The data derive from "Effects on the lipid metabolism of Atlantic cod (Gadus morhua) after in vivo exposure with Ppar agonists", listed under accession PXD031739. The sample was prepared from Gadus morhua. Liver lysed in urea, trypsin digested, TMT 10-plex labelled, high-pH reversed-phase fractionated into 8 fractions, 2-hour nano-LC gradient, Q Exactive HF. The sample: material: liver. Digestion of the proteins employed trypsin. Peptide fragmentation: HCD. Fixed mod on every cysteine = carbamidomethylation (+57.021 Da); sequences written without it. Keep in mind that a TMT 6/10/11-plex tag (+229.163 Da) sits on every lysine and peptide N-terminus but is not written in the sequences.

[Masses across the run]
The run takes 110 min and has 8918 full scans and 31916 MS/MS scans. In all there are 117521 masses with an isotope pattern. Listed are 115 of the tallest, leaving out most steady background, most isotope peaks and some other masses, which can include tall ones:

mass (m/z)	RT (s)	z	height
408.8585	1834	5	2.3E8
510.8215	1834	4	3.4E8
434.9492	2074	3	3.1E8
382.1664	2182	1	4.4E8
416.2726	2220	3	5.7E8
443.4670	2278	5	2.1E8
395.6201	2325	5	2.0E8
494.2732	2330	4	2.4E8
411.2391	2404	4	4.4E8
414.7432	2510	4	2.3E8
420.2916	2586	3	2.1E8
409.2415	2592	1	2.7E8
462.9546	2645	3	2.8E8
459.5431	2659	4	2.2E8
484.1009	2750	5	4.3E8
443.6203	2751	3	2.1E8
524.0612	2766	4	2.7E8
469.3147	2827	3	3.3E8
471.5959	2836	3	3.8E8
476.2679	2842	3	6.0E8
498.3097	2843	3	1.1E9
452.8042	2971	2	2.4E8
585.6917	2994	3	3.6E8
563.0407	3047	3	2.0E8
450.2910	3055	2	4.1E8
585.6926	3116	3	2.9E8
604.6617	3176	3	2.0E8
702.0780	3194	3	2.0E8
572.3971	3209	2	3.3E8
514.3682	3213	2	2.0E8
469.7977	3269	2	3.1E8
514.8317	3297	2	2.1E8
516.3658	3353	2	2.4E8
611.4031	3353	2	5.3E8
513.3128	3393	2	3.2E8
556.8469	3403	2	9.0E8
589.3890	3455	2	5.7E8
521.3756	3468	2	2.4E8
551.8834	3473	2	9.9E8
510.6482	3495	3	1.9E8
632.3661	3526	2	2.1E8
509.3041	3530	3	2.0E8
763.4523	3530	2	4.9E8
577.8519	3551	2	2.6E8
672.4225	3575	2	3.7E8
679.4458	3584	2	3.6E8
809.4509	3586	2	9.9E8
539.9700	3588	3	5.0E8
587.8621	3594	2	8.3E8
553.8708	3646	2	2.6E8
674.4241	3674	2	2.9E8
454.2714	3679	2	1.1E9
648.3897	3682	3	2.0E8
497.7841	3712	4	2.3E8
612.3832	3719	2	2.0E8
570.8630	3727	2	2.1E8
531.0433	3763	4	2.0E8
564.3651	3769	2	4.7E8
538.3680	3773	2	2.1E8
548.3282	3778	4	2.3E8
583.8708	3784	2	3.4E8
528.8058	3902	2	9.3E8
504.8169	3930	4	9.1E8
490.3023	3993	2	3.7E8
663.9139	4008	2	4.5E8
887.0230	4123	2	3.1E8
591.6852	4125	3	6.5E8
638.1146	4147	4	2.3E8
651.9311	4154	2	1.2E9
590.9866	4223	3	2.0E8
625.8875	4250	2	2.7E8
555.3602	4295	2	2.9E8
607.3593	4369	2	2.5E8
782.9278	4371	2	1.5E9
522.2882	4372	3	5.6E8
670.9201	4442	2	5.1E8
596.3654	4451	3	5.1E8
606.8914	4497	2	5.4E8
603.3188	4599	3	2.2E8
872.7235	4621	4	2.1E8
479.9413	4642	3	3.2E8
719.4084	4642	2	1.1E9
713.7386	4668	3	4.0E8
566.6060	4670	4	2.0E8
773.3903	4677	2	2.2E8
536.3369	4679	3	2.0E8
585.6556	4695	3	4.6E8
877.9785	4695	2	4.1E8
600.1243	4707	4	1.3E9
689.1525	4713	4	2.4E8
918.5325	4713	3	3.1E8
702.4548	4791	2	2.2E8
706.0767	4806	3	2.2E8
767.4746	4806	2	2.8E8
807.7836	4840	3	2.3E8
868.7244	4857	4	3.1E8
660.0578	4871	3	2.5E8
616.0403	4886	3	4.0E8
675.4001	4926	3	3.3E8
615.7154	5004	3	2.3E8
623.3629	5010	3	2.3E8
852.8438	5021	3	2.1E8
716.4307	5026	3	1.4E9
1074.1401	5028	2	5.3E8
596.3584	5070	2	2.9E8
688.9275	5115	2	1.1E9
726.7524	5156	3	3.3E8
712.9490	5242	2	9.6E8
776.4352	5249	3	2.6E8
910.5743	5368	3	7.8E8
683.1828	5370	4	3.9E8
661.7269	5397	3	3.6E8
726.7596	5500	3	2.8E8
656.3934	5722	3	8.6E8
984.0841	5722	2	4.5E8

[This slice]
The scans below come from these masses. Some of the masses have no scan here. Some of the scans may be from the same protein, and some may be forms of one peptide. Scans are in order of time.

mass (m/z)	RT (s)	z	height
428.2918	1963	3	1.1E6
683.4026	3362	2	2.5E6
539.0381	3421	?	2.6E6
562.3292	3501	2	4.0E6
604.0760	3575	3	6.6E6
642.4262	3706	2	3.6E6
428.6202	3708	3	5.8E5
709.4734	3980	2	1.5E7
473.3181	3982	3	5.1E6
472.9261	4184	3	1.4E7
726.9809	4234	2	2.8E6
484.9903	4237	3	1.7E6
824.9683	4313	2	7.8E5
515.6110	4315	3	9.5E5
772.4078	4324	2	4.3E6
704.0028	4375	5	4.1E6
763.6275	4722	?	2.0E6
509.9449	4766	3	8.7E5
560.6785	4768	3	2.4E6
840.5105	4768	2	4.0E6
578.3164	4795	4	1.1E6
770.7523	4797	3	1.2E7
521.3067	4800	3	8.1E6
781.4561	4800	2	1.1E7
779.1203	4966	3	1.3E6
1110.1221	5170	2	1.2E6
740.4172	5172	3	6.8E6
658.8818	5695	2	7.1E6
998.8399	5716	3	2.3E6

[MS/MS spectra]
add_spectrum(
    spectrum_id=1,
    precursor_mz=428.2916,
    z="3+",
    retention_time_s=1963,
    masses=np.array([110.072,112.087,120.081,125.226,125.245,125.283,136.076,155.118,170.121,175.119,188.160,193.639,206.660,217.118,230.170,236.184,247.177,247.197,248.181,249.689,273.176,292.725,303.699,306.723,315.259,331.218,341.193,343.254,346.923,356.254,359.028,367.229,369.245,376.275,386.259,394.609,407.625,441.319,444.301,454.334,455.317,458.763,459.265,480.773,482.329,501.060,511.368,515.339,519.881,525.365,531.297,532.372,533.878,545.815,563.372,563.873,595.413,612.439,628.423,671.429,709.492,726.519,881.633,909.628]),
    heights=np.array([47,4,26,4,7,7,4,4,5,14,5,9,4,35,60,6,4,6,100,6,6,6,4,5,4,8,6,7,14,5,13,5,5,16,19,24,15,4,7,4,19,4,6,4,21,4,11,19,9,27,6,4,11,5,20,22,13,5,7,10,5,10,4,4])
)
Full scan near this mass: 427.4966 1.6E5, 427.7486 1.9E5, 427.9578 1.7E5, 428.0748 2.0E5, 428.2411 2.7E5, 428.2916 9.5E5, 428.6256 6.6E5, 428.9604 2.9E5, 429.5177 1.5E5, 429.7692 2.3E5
Peak labels:
Imm-R-NH3: 112.087
y1: 175.119
b1++: 193.639
cleaved tag: 230.170
b3++: 306.723
y2: 331.218
b2-NH3: 482.329
b3-NH3: 595.413
b3: 612.439
y6: 671.429
Assignment: RLLLLGGRR (very low, 25%); else another sequence or form (moderate, 75%)

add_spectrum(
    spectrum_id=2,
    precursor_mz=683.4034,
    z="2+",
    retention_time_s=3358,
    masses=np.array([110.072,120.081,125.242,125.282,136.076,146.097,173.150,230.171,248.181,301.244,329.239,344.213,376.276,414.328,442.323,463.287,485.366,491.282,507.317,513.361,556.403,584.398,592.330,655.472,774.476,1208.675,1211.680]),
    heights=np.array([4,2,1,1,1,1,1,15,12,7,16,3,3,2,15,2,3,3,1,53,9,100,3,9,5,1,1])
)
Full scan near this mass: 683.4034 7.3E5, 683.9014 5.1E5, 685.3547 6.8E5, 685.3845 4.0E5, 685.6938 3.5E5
Peak labels:
Imm-F: 120.081
cleaved tag: 230.171
b1: 344.213
y1: 376.276
a2: 463.287
b2: 491.282
y2: 507.317
b3: 592.330
y5: 774.476
Assignment: NFTPGLMK (high, 90%)

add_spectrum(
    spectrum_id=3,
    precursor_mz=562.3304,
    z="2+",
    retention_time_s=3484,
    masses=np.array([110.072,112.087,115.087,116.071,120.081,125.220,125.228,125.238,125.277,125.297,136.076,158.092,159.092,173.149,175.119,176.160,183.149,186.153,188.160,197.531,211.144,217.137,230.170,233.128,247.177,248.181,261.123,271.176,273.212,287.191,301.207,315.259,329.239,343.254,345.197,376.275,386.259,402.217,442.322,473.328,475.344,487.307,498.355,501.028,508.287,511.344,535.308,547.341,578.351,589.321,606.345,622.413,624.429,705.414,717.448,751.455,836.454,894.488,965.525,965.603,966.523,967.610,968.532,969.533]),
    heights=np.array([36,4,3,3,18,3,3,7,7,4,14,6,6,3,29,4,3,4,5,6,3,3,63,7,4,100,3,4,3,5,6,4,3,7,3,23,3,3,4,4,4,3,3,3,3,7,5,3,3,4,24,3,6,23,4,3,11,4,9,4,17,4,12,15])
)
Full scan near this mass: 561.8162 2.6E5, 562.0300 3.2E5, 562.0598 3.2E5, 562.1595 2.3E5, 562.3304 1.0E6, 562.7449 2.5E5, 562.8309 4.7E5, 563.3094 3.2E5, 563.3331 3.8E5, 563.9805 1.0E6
Peak labels:
Imm-R-NH3: 112.087
Imm-F: 120.081
y1-NH3: 158.092
y1: 175.119
cleaved tag: 230.170
y2-NH3: 271.176
b1: 287.191
y3-NH3: 402.217
b3: 535.308
a4: 578.351
b4: 606.345
b5: 705.414
b6: 836.454
Assignment: GFTAVMLR (very high, 99%)

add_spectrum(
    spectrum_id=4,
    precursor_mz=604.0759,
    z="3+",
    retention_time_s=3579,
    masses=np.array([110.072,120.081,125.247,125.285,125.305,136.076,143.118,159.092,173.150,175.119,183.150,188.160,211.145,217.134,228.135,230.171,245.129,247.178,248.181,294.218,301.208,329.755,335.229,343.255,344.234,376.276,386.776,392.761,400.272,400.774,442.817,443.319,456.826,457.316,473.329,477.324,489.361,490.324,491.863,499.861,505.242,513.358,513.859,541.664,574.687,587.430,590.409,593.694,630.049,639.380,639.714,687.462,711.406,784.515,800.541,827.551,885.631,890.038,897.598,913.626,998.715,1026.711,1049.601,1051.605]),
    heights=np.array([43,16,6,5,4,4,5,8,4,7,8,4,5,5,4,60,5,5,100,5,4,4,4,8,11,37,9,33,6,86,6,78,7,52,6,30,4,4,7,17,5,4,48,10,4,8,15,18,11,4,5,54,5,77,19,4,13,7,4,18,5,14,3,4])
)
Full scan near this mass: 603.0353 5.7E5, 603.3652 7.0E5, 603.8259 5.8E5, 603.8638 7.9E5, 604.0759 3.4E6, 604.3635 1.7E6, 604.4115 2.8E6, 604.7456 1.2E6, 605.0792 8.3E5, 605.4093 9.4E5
Peak labels:
int. LP-CO: 183.150
int. LP: 211.145
int. NI: 228.135
cleaved tag: 230.171
b1++: 294.218
y4-H2O++: 335.229
y4++: 344.234
y1: 376.276
y5++: 392.761
b3++: 400.774
b4++: 457.316
y2: 477.324
b5++: 513.859
b1: 587.430
y3: 590.409
y4: 687.462
y5: 784.515
b3: 800.541
a4: 885.631
y6: 897.598
b4: 913.626
a5: 998.715
b5: 1026.711
Assignment: KVNILPPLTK (very high, 99%)

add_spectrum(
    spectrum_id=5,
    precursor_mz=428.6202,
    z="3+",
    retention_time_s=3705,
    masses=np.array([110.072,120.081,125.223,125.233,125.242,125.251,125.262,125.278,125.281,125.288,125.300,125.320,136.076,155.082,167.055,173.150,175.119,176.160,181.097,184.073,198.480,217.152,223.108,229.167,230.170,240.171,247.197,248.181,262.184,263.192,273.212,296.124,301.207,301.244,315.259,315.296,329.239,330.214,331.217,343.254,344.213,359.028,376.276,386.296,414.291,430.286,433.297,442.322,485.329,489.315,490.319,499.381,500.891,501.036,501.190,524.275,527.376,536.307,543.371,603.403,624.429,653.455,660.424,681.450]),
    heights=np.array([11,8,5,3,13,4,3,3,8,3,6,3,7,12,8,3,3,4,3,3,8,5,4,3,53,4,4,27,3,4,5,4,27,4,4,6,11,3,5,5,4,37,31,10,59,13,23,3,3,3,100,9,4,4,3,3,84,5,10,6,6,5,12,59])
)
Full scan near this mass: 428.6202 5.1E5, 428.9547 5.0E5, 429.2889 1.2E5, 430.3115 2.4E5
Peak labels:
int. PG: 155.082
y2++: 217.152
cleaved tag: 230.170
a1: 273.212
b1: 301.207
y1: 376.276
a2: 386.296
b2: 414.291
y2: 433.297
y3: 490.319
a3: 499.381
b3: 527.376
y4: 603.403
b4: 624.429
a5: 653.455
y5: 660.424
b5: 681.450
Assignment: ALLPGIGGK (very high, 99%)

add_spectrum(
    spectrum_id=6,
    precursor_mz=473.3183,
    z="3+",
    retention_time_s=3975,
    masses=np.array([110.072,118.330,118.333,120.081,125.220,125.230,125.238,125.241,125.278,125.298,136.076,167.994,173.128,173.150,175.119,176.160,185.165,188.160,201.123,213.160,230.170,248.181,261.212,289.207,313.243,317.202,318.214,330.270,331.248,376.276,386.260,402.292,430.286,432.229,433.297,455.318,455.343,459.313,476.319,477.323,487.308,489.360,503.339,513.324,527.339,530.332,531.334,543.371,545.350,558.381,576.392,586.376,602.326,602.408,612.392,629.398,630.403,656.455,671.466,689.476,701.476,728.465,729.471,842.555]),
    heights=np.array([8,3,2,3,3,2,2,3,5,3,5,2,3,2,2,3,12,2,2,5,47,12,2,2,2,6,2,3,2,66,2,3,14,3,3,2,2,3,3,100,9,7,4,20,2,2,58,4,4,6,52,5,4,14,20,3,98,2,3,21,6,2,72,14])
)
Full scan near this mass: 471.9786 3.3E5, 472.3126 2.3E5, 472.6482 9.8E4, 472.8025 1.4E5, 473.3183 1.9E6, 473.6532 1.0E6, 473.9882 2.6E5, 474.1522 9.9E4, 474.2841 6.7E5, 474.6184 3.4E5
Peak labels:
int. TV-CO: 173.128
int. VL-CO: 185.165
int. TV: 201.123
int. VL: 213.160
cleaved tag: 230.170
a1: 289.207
b1: 317.202
y1: 376.276
y5-NH3++: 386.260
a2: 402.292
b2: 430.286
y2-H2O: 459.313
y2: 477.323
a3: 503.339
b3-H2O: 513.324
b3: 531.334
y3-H2O: 558.381
y3: 576.392
a4: 602.408
b4-H2O: 612.392
b4: 630.403
y4-H2O: 671.466
y4: 689.476
a5: 701.476
b5: 729.471
b6: 842.555
Assignment: SLTVVLVTK (very high, 99%)

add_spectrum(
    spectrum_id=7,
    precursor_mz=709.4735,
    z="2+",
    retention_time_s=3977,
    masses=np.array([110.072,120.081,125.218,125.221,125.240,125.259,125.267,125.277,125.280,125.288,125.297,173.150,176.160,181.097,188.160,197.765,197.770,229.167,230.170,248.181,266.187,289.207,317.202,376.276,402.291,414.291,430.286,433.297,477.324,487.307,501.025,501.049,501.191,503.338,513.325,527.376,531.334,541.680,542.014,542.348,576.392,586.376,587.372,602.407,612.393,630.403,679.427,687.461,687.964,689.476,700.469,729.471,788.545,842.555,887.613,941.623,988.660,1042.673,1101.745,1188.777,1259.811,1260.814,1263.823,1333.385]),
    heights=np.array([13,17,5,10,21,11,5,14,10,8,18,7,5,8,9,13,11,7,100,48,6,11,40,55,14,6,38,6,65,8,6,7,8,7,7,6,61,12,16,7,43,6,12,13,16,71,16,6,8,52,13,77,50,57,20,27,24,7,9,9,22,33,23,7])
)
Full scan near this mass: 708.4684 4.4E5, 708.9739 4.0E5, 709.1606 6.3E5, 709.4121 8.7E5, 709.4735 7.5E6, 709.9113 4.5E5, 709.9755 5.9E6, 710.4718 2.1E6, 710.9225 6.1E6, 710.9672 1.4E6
Same neutral mass as scan 6, at another charge and at about the same time. The peaks in common include scan 6's b3, b4, b5, b6, y1, y2, y3 and y4.
Peak labels:
cleaved tag: 230.170
a1: 289.207
b1: 317.202
y1: 376.276
a2: 402.291
b2: 430.286
y2: 477.324
a3: 503.338
b3-H2O: 513.325
b3: 531.334
y3: 576.392
a4: 602.407
b4-H2O: 612.393
b4: 630.403
y4: 689.476
p-H2O++: 700.469
b5: 729.471
y5: 788.545
b6: 842.555
y6: 887.613
b7: 941.623
y7: 988.660
b8: 1042.673
y8: 1101.745
Assignment: SLTVVLVTK (very high, 99%)

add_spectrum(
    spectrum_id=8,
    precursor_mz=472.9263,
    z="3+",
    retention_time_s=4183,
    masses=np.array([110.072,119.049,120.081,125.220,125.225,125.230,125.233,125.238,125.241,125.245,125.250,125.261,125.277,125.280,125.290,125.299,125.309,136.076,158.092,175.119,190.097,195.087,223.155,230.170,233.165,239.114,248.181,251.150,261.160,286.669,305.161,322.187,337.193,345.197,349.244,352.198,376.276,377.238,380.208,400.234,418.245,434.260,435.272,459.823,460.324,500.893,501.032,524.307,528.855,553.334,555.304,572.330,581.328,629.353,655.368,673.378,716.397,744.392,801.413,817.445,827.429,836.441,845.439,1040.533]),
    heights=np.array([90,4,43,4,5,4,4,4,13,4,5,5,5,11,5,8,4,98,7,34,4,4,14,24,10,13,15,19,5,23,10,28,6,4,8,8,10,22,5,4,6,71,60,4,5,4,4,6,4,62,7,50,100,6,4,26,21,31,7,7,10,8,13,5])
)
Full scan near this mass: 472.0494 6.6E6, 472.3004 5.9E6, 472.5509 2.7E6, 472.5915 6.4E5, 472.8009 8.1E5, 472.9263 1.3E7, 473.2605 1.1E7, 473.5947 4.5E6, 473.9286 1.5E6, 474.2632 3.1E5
Peak labels:
Imm-H: 110.072
Imm-F: 120.081
Imm-Y: 136.076
y1-NH3: 158.092
y1: 175.119
int. HL-CO: 223.155
cleaved tag: 230.170
int. LF-CO: 233.165
int. TH: 239.114
int. HL: 251.150
int. LF: 261.160
y4++: 286.669
y2-NH3: 305.161
y2: 322.187
y5++: 337.193
a1: 349.244
int. THL: 352.198
b1: 377.238
y3-NH3: 418.245
b2: 434.260
y3: 435.272
a3: 553.334
y4-NH3: 555.304
y4: 572.330
b3: 581.328
y5-H2O: 655.368
y5: 673.378
a4: 716.397
b4: 744.392
a5: 817.445
b5-H2O: 827.429
y6: 836.441
b5: 845.439
y8: 1040.533
Assignment: FGFYTHLFR (very high, 99%)

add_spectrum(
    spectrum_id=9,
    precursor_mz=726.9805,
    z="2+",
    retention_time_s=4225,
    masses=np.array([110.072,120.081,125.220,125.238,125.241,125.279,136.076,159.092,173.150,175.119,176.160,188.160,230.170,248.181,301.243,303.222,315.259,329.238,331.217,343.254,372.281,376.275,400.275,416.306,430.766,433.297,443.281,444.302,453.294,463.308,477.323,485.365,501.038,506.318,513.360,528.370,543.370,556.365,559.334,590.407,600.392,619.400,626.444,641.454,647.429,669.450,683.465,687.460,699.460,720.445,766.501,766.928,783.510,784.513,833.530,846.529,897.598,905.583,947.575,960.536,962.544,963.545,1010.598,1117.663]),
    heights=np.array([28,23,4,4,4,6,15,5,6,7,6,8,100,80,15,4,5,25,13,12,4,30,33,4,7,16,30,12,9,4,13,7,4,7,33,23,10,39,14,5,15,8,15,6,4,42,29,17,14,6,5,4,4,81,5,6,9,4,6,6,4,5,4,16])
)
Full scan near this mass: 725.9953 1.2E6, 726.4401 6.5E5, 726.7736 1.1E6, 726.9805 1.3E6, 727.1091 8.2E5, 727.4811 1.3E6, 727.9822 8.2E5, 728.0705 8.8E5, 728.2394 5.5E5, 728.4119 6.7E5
Relative to scan 4, the neutral mass is about 357.26 Da lighter. Recurring here: scan 4's y1, y2, y3, y4, y5 and y6. Shifted by that mass: that scan's b3 to 443.281 (b2 here), b4 to 556.365 (b3 here), b5 to 669.450 (b4 here).
Peak labels:
cleaved tag: 230.170
a1: 301.243
b1: 329.238
y1: 376.275
b2: 443.281
y2: 477.323
a3: 528.370
b3: 556.365
y3: 590.407
a4: 641.454
b4: 669.450
y4: 687.460
b5: 766.501
y5: 784.513
b6-NH3: 846.529
y6: 897.598
Assignment: VNILPPLTK (very high, 99%)

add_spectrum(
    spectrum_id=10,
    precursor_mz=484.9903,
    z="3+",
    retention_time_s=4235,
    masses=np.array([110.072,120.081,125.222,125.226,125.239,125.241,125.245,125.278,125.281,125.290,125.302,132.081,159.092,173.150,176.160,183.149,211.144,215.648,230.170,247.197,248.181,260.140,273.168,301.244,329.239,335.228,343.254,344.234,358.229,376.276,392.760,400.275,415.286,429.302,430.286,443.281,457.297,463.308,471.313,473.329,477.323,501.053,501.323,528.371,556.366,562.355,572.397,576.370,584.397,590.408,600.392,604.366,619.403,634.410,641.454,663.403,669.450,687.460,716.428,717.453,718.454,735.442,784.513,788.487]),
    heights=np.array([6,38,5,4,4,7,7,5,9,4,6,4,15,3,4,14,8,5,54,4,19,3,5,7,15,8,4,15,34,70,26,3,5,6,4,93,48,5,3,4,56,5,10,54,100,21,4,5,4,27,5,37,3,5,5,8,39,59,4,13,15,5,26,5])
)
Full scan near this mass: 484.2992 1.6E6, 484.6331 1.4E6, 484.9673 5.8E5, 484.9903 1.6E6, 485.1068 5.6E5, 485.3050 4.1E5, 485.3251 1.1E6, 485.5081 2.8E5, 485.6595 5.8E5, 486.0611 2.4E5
The same neutral mass as scan 9, at another charge and at about the same time. Shared peaks include scan 9's b2, b3, b4, y1, y2, y3, y4 and y5.
Peak labels:
int. LP-CO: 183.149
int. LP: 211.144
cleaved tag: 230.170
a1: 301.244
b1: 329.239
y4-H2O++: 335.228
y4++: 344.234
y1: 376.276
y5++: 392.760
a2: 415.286
b2: 443.281
y2: 477.323
a3: 528.371
b3: 556.366
y3-H2O: 572.397
y3: 590.408
a4: 641.454
b4: 669.450
y4: 687.460
y5: 784.513
Assignment: VNILPPLTK (very high, 99%)
Looks chimeric with: QVFLATWK/3 at m/z 484.30, with b2 457.297, y2 562.355, b3 604.366, y3 663.403, b4 717.453, b5 788.487

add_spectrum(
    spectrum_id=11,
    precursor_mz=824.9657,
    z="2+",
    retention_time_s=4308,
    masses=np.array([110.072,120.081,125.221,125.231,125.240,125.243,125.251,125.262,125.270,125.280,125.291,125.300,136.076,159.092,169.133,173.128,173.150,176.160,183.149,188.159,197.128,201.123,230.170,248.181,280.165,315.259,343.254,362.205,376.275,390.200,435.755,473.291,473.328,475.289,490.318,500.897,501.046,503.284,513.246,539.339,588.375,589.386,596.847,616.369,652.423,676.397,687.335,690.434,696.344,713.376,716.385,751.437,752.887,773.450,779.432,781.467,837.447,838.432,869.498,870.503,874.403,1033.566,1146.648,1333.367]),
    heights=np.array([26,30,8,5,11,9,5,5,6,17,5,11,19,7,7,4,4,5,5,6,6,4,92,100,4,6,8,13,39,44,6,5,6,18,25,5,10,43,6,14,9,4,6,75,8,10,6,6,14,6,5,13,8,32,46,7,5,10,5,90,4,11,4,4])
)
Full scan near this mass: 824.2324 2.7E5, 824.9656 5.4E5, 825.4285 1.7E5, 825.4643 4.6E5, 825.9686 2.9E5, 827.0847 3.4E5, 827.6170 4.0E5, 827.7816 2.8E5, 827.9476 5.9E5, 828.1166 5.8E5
Peak labels:
Imm-Y: 136.076
Imm-W: 159.092
cleaved tag: 230.170
a1: 362.205
y1: 376.275
b1: 390.200
y5++: 435.755
y2-NH3: 473.291
a2: 475.289
y2: 490.318
b2: 503.284
a3: 588.375
b3: 616.369
y3: 676.397
a4: 751.437
y4: 773.450
b4: 779.432
y5: 870.503
y6: 1033.566
y7: 1146.648
Assignment: CILYPPWNK (very high, 99%)

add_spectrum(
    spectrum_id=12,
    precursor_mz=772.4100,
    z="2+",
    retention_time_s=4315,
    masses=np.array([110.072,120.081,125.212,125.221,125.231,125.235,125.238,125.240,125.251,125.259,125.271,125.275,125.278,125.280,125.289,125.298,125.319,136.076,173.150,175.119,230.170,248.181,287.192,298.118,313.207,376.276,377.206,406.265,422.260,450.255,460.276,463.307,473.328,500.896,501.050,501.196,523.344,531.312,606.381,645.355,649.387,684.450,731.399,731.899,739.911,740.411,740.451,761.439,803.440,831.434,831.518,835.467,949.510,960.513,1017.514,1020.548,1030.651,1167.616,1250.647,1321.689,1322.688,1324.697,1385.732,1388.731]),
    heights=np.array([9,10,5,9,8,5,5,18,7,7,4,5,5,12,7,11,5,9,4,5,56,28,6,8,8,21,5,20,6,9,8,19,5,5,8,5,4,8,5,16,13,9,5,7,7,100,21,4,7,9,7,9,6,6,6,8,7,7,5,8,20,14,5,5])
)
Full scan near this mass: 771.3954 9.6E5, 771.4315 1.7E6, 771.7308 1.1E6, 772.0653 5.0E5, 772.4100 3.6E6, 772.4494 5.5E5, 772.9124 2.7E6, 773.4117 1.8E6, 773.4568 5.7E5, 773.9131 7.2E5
Peak labels:
Imm-F: 120.081
cleaved tag: 230.170
y1: 376.276
b1: 377.206
b2-CH4SO: 460.276
y2: 463.307
b3-CH4SO: 531.312
b4-CH4SO: 645.355
y3: 649.387
p-CH4SO++: 740.411
b5-CH4SO: 831.434
y4: 835.467
y5: 949.510
b6-CH4SO: 1017.514
y6: 1020.548
y7: 1167.616
Assignment: M(+15.99)FANWWSK (high, 90%)

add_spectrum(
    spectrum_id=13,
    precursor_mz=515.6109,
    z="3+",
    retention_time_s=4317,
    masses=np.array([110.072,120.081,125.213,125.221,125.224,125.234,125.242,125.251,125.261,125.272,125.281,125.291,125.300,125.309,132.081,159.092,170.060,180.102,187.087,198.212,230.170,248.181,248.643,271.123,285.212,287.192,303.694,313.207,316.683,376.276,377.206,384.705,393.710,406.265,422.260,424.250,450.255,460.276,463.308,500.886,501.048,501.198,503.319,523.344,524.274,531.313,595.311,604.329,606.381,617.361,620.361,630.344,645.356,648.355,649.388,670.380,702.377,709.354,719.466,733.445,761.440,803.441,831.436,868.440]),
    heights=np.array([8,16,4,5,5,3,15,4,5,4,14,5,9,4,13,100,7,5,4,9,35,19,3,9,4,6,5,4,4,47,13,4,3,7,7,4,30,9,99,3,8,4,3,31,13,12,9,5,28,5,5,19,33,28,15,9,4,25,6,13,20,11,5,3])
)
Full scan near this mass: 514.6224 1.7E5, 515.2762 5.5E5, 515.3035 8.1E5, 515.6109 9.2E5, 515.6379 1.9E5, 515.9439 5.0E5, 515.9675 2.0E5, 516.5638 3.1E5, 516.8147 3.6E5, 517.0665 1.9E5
Peak labels:
Imm-F: 120.081
Imm-W: 159.092
cleaved tag: 230.170
y3-NH3++: 316.683
y1: 376.276
b1: 377.206
b2-CH4SO: 460.276
y2: 463.308
b2: 524.274
b3-CH4SO: 531.313
b3: 595.311
b4-CH4SO: 645.356
y3: 649.388
b4: 709.354
b5-CH4SO: 831.436
Assignment: M(+15.99)FANWWSK as its M+1 isotope (very high, 99%)

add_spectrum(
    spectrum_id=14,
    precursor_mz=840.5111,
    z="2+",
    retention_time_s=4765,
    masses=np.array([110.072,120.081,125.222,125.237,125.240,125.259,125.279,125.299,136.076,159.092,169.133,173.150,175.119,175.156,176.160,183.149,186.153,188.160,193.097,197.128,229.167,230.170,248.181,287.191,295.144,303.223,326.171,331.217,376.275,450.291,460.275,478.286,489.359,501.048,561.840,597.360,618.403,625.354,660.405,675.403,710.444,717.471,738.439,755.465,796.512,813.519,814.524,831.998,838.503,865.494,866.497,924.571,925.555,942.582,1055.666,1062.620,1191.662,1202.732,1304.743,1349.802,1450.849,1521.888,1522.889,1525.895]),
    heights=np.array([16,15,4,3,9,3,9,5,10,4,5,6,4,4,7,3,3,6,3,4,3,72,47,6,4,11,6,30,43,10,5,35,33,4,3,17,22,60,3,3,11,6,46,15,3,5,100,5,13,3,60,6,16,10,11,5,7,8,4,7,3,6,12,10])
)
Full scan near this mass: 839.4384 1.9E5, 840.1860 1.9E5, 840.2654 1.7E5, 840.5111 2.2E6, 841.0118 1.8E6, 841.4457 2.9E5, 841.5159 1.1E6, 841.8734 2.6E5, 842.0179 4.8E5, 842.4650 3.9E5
Peak labels:
Imm-F: 120.081
int. PV-CO: 169.133
int. PV: 197.128
cleaved tag: 230.170
int. FF: 295.144
a1: 303.223
int. PVE: 326.171
b1: 331.217
y1: 376.275
a2: 450.291
b2-H2O: 460.275
b2: 478.286
y2: 489.359
a3: 597.360
y3: 618.403
b3: 625.354
y9++: 675.403
a4: 710.444
y4: 717.471
b4: 738.439
y5-H2O: 796.512
y5: 814.524
p-NH3++: 831.998
a5: 838.503
b5: 866.497
y6-H2O: 924.571
y6-NH3: 925.555
y6: 942.582
y7: 1055.666
b7: 1062.620
b8: 1191.662
y8: 1202.732
b9: 1304.743
y9: 1349.802
Assignment: TFFLQPVELK (very high, 99%)

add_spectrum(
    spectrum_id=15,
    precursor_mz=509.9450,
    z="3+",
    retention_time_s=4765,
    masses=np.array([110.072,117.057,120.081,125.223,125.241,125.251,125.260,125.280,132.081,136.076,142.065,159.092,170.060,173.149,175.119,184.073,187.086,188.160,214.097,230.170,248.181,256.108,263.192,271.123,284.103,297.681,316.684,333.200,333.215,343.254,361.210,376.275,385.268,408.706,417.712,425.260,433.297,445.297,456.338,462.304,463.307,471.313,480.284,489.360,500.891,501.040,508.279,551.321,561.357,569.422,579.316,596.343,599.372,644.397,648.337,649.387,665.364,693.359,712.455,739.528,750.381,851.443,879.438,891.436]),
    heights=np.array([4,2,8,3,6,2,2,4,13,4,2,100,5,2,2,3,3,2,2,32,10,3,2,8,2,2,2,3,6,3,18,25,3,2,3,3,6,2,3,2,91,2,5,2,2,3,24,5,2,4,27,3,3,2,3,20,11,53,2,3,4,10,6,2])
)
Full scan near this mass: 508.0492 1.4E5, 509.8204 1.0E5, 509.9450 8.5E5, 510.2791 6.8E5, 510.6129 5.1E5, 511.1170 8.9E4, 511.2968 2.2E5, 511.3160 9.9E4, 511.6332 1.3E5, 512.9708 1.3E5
Relative to scan 12, the neutral mass is about 15.99 Da lighter. Shared peaks include scan 12's y1, y2 and y3. Shifted by that mass: that scan's b1 to 361.210.
Peak labels:
Imm-F: 120.081
Imm-W: 159.092
cleaved tag: 230.170
y3-NH3++: 316.684
a1: 333.215
b1: 361.210
y1: 376.275
y2-H2O: 445.297
y2: 463.307
a2: 480.284
b2: 508.279
a3: 551.321
b3: 579.316
y3: 649.387
a4: 665.364
b4: 693.359
a5: 851.443
b5: 879.438
Assignment: MFANWWSK (high, 95%)

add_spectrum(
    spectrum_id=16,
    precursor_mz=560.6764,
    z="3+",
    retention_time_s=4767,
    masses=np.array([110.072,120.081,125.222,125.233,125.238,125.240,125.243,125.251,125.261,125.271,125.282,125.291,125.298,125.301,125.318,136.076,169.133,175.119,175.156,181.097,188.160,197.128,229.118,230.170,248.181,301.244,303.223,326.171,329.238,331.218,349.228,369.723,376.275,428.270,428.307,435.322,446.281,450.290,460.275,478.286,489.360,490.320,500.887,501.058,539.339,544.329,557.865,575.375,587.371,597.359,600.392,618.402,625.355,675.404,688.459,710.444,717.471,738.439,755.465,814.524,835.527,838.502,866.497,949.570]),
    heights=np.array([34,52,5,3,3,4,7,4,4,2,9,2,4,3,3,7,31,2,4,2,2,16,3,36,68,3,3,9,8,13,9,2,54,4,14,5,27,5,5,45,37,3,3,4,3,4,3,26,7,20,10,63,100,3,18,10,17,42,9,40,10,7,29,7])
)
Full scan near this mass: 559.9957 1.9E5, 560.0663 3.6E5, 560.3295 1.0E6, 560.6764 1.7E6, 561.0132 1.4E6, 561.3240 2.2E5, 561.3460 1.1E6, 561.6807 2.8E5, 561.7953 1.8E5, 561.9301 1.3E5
The same neutral mass as scan 14, in a different charge state and at about the same time. The peaks in common include scan 14's b4, b5, y1, y2, y3, y4, y5 and y9++.
Peak labels:
Imm-F: 120.081
int. PV-CO: 169.133
int. PV: 197.128
int. VE: 229.118
cleaved tag: 230.170
a1: 303.223
int. PVE: 326.171
b1: 331.218
y1: 376.275
a2: 450.290
b2-H2O: 460.275
b2: 478.286
y2: 489.360
a3: 597.359
y3-H2O: 600.392
y3: 618.402
b3: 625.355
y9++: 675.404
a4: 710.444
y4: 717.471
b4: 738.439
y5: 814.524
a5: 838.502
b5: 866.497
Assignment: TFFLQPVELK (very high, 99%)

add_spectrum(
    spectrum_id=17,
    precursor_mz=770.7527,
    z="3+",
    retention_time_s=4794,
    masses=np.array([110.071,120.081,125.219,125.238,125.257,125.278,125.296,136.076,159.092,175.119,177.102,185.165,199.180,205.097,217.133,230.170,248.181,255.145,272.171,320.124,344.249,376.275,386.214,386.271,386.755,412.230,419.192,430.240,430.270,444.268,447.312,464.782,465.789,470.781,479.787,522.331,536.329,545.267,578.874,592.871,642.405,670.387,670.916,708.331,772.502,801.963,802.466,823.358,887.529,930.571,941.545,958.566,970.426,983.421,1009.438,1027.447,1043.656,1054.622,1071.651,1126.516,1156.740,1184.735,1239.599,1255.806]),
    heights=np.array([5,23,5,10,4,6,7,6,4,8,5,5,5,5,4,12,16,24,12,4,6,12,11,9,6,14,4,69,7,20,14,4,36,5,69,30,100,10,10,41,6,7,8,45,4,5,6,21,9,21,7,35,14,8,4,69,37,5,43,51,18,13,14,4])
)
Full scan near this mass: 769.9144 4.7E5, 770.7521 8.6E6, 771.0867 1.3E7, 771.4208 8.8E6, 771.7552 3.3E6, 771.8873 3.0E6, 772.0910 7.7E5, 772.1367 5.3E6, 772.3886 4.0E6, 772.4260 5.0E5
Peak labels:
Imm-F: 120.081
Imm-Y: 136.076
y1: 175.119
int. FG-CO: 177.102
int. FG: 205.097
cleaved tag: 230.170
y2-NH3: 255.145
y2: 272.171
int. GFD: 320.124
b1: 386.271
y4-H2O: 412.230
int. VGFD: 419.192
y4: 430.240
b6++: 444.268
b7-H2O++: 470.781
b7++: 479.787
b8++: 536.329
y5: 545.267
b9++: 592.871
b10++: 642.405
b4-NH3: 670.387
b11++: 670.916
y6: 708.331
b13++: 801.963
b13++ isotope: 802.466
y7: 823.358
b6: 887.529
a7: 930.571
b7-NH3: 941.545
b7: 958.566
y8: 970.426
y9-H2O: 1009.438
y9: 1027.447
a8: 1043.656
b8-NH3: 1054.622
b8: 1071.651
y10: 1126.516
a9: 1156.740
b9: 1184.735
y11: 1239.599
Assignment: RPFGISALIVGFDYDGTPR (very high, 99%)

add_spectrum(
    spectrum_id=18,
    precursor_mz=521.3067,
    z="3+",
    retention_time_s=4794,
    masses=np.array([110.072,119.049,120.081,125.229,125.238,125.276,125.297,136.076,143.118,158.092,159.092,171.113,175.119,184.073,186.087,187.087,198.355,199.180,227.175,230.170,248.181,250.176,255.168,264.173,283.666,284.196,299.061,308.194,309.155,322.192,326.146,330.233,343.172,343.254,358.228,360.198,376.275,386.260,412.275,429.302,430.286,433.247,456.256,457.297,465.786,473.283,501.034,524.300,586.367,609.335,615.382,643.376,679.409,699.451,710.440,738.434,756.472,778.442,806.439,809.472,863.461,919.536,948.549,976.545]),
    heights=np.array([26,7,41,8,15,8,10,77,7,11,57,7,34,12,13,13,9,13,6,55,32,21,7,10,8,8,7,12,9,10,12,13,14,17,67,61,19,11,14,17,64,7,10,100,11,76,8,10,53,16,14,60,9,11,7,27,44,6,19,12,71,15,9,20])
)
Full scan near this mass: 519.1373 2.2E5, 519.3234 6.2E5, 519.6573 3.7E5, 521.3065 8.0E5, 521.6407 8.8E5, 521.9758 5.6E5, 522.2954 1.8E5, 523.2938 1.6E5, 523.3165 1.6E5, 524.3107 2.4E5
Peak labels:
Imm-Y: 136.076
int. GL-CO: 143.118
y1-NH3: 158.092
Imm-W: 159.092
int. GL: 171.113
y1: 175.119
int. GQ: 186.087
int. LL-CO: 199.180
int. LL: 227.175
cleaved tag: 230.170
int. GLL: 284.196
a1: 330.233
y3-NH3: 343.172
b1: 358.228
y3: 360.198
a2: 429.302
y4-NH3: 456.256
b2: 457.297
y4: 473.283
y5: 586.367
a3: 615.382
b3: 643.376
y6: 699.451
y7: 756.472
a4: 778.442
b4: 806.439
b5: 863.461
y8: 919.536
a6: 948.549
b6: 976.545
Assignment: QVWYGLLLGQR (very high, 99%)

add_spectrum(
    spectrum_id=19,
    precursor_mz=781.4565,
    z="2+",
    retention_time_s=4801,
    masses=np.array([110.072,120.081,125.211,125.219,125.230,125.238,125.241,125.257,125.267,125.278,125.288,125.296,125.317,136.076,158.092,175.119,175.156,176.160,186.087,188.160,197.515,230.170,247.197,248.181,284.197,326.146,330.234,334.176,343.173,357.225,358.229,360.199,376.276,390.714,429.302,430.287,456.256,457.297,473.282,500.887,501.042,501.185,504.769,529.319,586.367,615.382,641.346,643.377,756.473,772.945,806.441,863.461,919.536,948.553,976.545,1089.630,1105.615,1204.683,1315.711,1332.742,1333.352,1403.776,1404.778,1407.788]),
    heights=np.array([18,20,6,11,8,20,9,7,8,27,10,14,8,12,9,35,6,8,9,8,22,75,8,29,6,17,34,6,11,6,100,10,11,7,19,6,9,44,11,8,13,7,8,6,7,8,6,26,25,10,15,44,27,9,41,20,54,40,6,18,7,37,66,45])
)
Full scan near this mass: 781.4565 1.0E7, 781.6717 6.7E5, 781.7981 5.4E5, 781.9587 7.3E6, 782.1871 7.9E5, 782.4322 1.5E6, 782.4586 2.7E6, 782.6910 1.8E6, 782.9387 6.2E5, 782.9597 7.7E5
Same neutral mass as scan 18, at another charge and at about the same time. The peaks in common include scan 18's b5, b6, y1, y3, y4, y5, y7 and y8.
Peak labels:
Imm-Y: 136.076
y1-NH3: 158.092
y1: 175.119
int. GQ: 186.087
cleaved tag: 230.170
int. GLL: 284.197
a1: 330.234
int. YGL: 334.176
y3-NH3: 343.173
b1: 358.229
y3: 360.199
a2: 429.302
y4-NH3: 456.256
b2: 457.297
y4: 473.282
y5: 586.367
a3: 615.382
b3: 643.377
y7: 756.473
p-NH3++: 772.945
b4: 806.441
b5: 863.461
y8: 919.536
a6: 948.553
b6: 976.545
b7: 1089.630
y9: 1105.615
y10: 1204.683
Assignment: QVWYGLLLGQR (very high, 99%)

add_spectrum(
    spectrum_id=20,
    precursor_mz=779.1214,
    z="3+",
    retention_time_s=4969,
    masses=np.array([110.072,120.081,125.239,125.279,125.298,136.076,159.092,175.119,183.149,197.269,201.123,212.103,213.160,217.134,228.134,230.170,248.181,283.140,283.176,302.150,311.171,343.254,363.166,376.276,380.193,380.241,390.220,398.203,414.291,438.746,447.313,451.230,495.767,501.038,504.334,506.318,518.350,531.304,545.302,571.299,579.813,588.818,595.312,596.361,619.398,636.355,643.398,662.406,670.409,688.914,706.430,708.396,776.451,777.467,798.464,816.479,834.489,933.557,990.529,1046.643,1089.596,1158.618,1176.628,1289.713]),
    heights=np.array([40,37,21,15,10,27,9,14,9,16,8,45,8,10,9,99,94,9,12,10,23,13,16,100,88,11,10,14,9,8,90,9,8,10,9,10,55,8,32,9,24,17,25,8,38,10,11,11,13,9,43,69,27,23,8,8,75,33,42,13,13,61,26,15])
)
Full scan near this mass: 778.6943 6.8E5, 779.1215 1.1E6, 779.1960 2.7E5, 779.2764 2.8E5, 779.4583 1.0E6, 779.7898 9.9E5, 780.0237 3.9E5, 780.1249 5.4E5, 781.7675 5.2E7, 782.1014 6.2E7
Peak labels:
Imm-F: 120.081
int. SI: 201.123
int. PN: 212.103
int. IV: 213.160
int. VGA: 228.134
cleaved tag: 230.170
int. APN: 283.140
int. PNV: 311.171
y1: 376.276
int. PNVS: 398.203
y2: 447.313
y3: 518.350
b3: 595.312
y4: 619.398
y5: 706.430
b4: 708.396
y6: 777.467
y7-H2O: 816.479
y7: 834.489
y8: 933.557
b7: 990.529
y9: 1046.643
b8: 1089.596
b9-H2O: 1158.618
b9: 1176.628
b10: 1289.713
Assignment: MSFIAPNVSIIVGASTAAK (very high, 99%)

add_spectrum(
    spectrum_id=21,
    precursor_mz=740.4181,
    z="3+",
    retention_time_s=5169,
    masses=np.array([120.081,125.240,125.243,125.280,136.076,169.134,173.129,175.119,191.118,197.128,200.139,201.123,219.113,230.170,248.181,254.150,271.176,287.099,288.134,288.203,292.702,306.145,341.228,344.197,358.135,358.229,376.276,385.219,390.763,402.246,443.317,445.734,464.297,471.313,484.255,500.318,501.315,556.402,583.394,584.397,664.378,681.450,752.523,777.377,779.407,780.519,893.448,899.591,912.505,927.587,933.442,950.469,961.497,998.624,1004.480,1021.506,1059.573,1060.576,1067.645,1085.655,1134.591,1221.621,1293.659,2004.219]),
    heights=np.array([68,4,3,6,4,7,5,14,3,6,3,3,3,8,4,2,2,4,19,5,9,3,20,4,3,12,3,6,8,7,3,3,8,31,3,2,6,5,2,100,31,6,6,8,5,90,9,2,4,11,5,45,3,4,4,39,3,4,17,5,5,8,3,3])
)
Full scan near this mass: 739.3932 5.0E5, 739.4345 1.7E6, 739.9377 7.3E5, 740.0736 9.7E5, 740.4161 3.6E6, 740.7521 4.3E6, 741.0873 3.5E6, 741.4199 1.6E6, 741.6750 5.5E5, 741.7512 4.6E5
Peak labels:
Imm-F: 120.081
Imm-Y: 136.076
int. PV-CO: 169.134
int. SL-CO: 173.129
y1: 175.119
int. FA-CO: 191.118
int. PV: 197.128
int. SL: 201.123
int. FA: 219.113
cleaved tag: 230.170
y2-NH3: 271.176
int. GND: 287.099
int. FAS-H2O: 288.134
y2: 288.203
int. FAS: 306.145
int. PVF: 344.197
int. AGND: 358.135
b1: 358.229
y3-NH3: 385.219
y3: 402.246
a2: 443.317
b2: 471.313
y4: 501.315
a3: 556.402
b3: 584.397
y5: 664.378
b4: 681.450
a5: 752.523
y6: 779.407
b5: 780.519
y7: 893.448
a6: 899.591
b6: 927.587
y8-NH3: 933.442
y8: 950.469
b7: 998.624
y9-NH3: 1004.480
y9: 1021.506
b8-H2O: 1067.645
b8: 1085.655
y10: 1134.591
y11: 1221.621
Assignment: QLLPVFASLAGNDYVNLR (very high, 99%)

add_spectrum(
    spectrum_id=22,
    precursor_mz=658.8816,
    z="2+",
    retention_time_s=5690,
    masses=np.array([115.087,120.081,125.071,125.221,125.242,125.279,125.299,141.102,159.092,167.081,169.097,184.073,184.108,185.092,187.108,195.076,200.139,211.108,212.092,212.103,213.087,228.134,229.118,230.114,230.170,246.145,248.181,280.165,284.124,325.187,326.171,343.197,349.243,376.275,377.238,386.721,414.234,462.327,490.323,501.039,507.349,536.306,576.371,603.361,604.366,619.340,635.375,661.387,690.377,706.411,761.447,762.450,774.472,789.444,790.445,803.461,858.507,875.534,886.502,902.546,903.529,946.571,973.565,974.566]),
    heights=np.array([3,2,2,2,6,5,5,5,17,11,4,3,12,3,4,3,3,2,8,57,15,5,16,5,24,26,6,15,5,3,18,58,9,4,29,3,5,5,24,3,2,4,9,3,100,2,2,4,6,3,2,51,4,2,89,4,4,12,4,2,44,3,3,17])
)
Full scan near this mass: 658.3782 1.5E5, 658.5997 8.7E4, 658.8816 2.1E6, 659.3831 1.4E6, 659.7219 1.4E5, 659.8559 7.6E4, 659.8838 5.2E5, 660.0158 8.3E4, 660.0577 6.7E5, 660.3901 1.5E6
Peak labels:
Imm-F: 120.081
int. AP-CO: 141.102
Imm-W: 159.092
int. AP: 169.097
int. PN-CO: 184.108
int. PN: 212.103
y2-H2O: 228.134
y2-NH3: 229.118
cleaved tag: 230.170
y2: 246.145
y3-H2O: 325.187
y3-NH3: 326.171
y3: 343.197
a1: 349.243
b1: 377.238
y4: 414.234
a2: 462.327
b2: 490.323
a3: 576.371
b3: 604.366
a4: 762.450
b4: 790.445
a5: 875.534
b5-NH3: 886.502
b5: 903.529
a6: 946.571
b6: 974.566
Assignment: FLNWLAPNL (very high, 99%)

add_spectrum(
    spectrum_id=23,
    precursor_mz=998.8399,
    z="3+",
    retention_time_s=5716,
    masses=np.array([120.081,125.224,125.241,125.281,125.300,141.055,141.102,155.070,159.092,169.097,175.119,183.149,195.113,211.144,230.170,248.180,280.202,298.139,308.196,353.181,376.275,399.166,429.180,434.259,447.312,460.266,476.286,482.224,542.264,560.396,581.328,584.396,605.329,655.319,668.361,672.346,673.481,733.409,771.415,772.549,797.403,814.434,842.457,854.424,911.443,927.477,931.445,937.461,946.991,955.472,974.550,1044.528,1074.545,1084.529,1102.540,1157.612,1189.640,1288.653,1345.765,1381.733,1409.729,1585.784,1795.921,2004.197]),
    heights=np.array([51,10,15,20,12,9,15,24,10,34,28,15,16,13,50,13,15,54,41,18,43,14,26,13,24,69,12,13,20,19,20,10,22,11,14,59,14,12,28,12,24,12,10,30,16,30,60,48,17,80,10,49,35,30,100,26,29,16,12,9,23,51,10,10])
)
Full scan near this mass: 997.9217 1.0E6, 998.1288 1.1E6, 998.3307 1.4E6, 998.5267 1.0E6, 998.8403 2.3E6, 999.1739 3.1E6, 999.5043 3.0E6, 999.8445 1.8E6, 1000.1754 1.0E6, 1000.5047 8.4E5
Peak labels:
Imm-F: 120.081
int. PA-CO: 141.102
Imm-W: 159.092
int. PA: 169.097
y1: 175.119
int. PL-CO: 183.149
int. PP: 195.113
int. PL: 211.144
cleaved tag: 230.170
int. PAE: 298.139
int. PPL: 308.196
int. PDW: 399.166
int. PAEM: 429.180
b2: 434.259
y3: 460.266
int. PPLPA: 476.286
int. PAEML: 542.264
b3: 581.328
int. PPLPAE: 605.329
y5-NH3: 655.319
b4: 668.361
y5: 672.346
y6: 771.415
b5: 797.403
b6: 854.424
a7: 927.477
y7: 931.445
b7-H2O: 937.461
y16++: 946.991
b7: 955.472
y8: 1044.528
a8: 1074.545
b8-H2O: 1084.529
b8: 1102.540
y9: 1157.612
y10: 1288.653
a11: 1381.733
b11: 1409.729
y13: 1585.784
y15: 1795.921
Assignment: GFFSEGTFPPLPAEMLICVPDWVR (very high, 99%)

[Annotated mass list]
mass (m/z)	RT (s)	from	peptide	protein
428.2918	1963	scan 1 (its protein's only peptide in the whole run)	RLLLLGGRR (only a guess)	si:dkey-110g7.8, if the peptide is right (rests on one peptide)
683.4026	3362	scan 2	NFTPGLMK	ADP-ribosyl cyclase/cyclic ADP-ribose hydrolase (A0A8C5A5I5)
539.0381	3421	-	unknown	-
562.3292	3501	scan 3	GFTAVMLR	slc25a20
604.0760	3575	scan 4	KVNILPPLTK	ASTE1
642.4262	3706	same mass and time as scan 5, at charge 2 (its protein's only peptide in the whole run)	ALLPGIGGK	Uncharacterized protein (A0A8C4ZC76) (rests on one peptide)
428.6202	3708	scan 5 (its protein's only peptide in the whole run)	ALLPGIGGK	Uncharacterized protein (A0A8C4ZC76) (rests on one peptide)
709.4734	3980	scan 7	SLTVVLVTK	ADP-ribosyl cyclase/cyclic ADP-ribose hydrolase (A0A8C5A5I5)
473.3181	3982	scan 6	SLTVVLVTK	ADP-ribosyl cyclase/cyclic ADP-ribose hydrolase (A0A8C5A5I5)
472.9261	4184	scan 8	FGFYTHLFR	trypsin (A0A8C5AMG5)
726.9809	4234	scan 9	VNILPPLTK	ASTE1
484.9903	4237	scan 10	VNILPPLTK	ASTE1
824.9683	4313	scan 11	CILYPPWNK	trypsin (A0A8C5AMG5)
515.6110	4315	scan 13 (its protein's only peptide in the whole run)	M(+15.99)FANWWSK as its M+1 isotope	6.8 kDa mitochondrial proteolipid (A0A8C5BCH5) (rests on one peptide)
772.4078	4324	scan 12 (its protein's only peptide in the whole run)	M(+15.99)FANWWSK	6.8 kDa mitochondrial proteolipid (A0A8C5BCH5) (rests on one peptide)
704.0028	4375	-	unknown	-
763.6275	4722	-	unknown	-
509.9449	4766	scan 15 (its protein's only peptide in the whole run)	MFANWWSK	6.8 kDa mitochondrial proteolipid (A0A8C5BCH5) (rests on one peptide)
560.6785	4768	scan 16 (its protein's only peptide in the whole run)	TFFLQPVELK	Fe2OG dioxygenase domain-containing protein (A0A8C4ZTM9) (rests on one peptide)
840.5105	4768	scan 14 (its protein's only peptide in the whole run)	TFFLQPVELK	Fe2OG dioxygenase domain-containing protein (A0A8C4ZTM9) (rests on one peptide)
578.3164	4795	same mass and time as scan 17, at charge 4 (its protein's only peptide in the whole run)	RPFGISALIVGFDYDGTPR	PSMA8 (rests on one peptide)
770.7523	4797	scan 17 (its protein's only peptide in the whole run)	RPFGISALIVGFDYDGTPR	PSMA8 (rests on one peptide)
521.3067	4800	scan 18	QVWYGLLLGQR	ASTE1
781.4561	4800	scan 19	QVWYGLLLGQR	ASTE1
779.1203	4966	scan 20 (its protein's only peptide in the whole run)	MSFIAPNVSIIVGASTAAK	prpf31 (rests on one peptide)
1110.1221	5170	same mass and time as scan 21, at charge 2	QLLPVFASLAGNDYVNLR	ASTE1
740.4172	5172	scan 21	QLLPVFASLAGNDYVNLR	ASTE1
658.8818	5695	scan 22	FLNWLAPNL	slc25a20
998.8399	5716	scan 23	GFFSEGTFPPLPAEMLICVPDWVR	ASTE1

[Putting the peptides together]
- Scans 2, 6 and 7: 2 peptides of ADP-ribosyl cyclase/cyclic ADP-ribose hydrolase (LOC115537078, A0A8C5A5I5). These scans cover residues 411-427 of its 477 residues.
- Scans 3 and 22: 2 peptides of Mitochondrial carnitine/acylcarnitine carrier protein (slc25a20, A0A8C4Z9F1). These scans cover residues 268-275 and 293-301 of its 301 residues.
- Scans 4, 9, 10, 18, 19, 21 and 23: 5 peptides of Asteroid homolog 1 (ASTE1, A0A8C5CXT4). These scans cover residues 111-120, 207-224, 303-326 and 370-380 of its 484 residues.
- Scans 8 and 11: 2 peptides of trypsin (A0A8C5AMG5). These scans cover residues 397-405 and 589-597 of its 614 residues.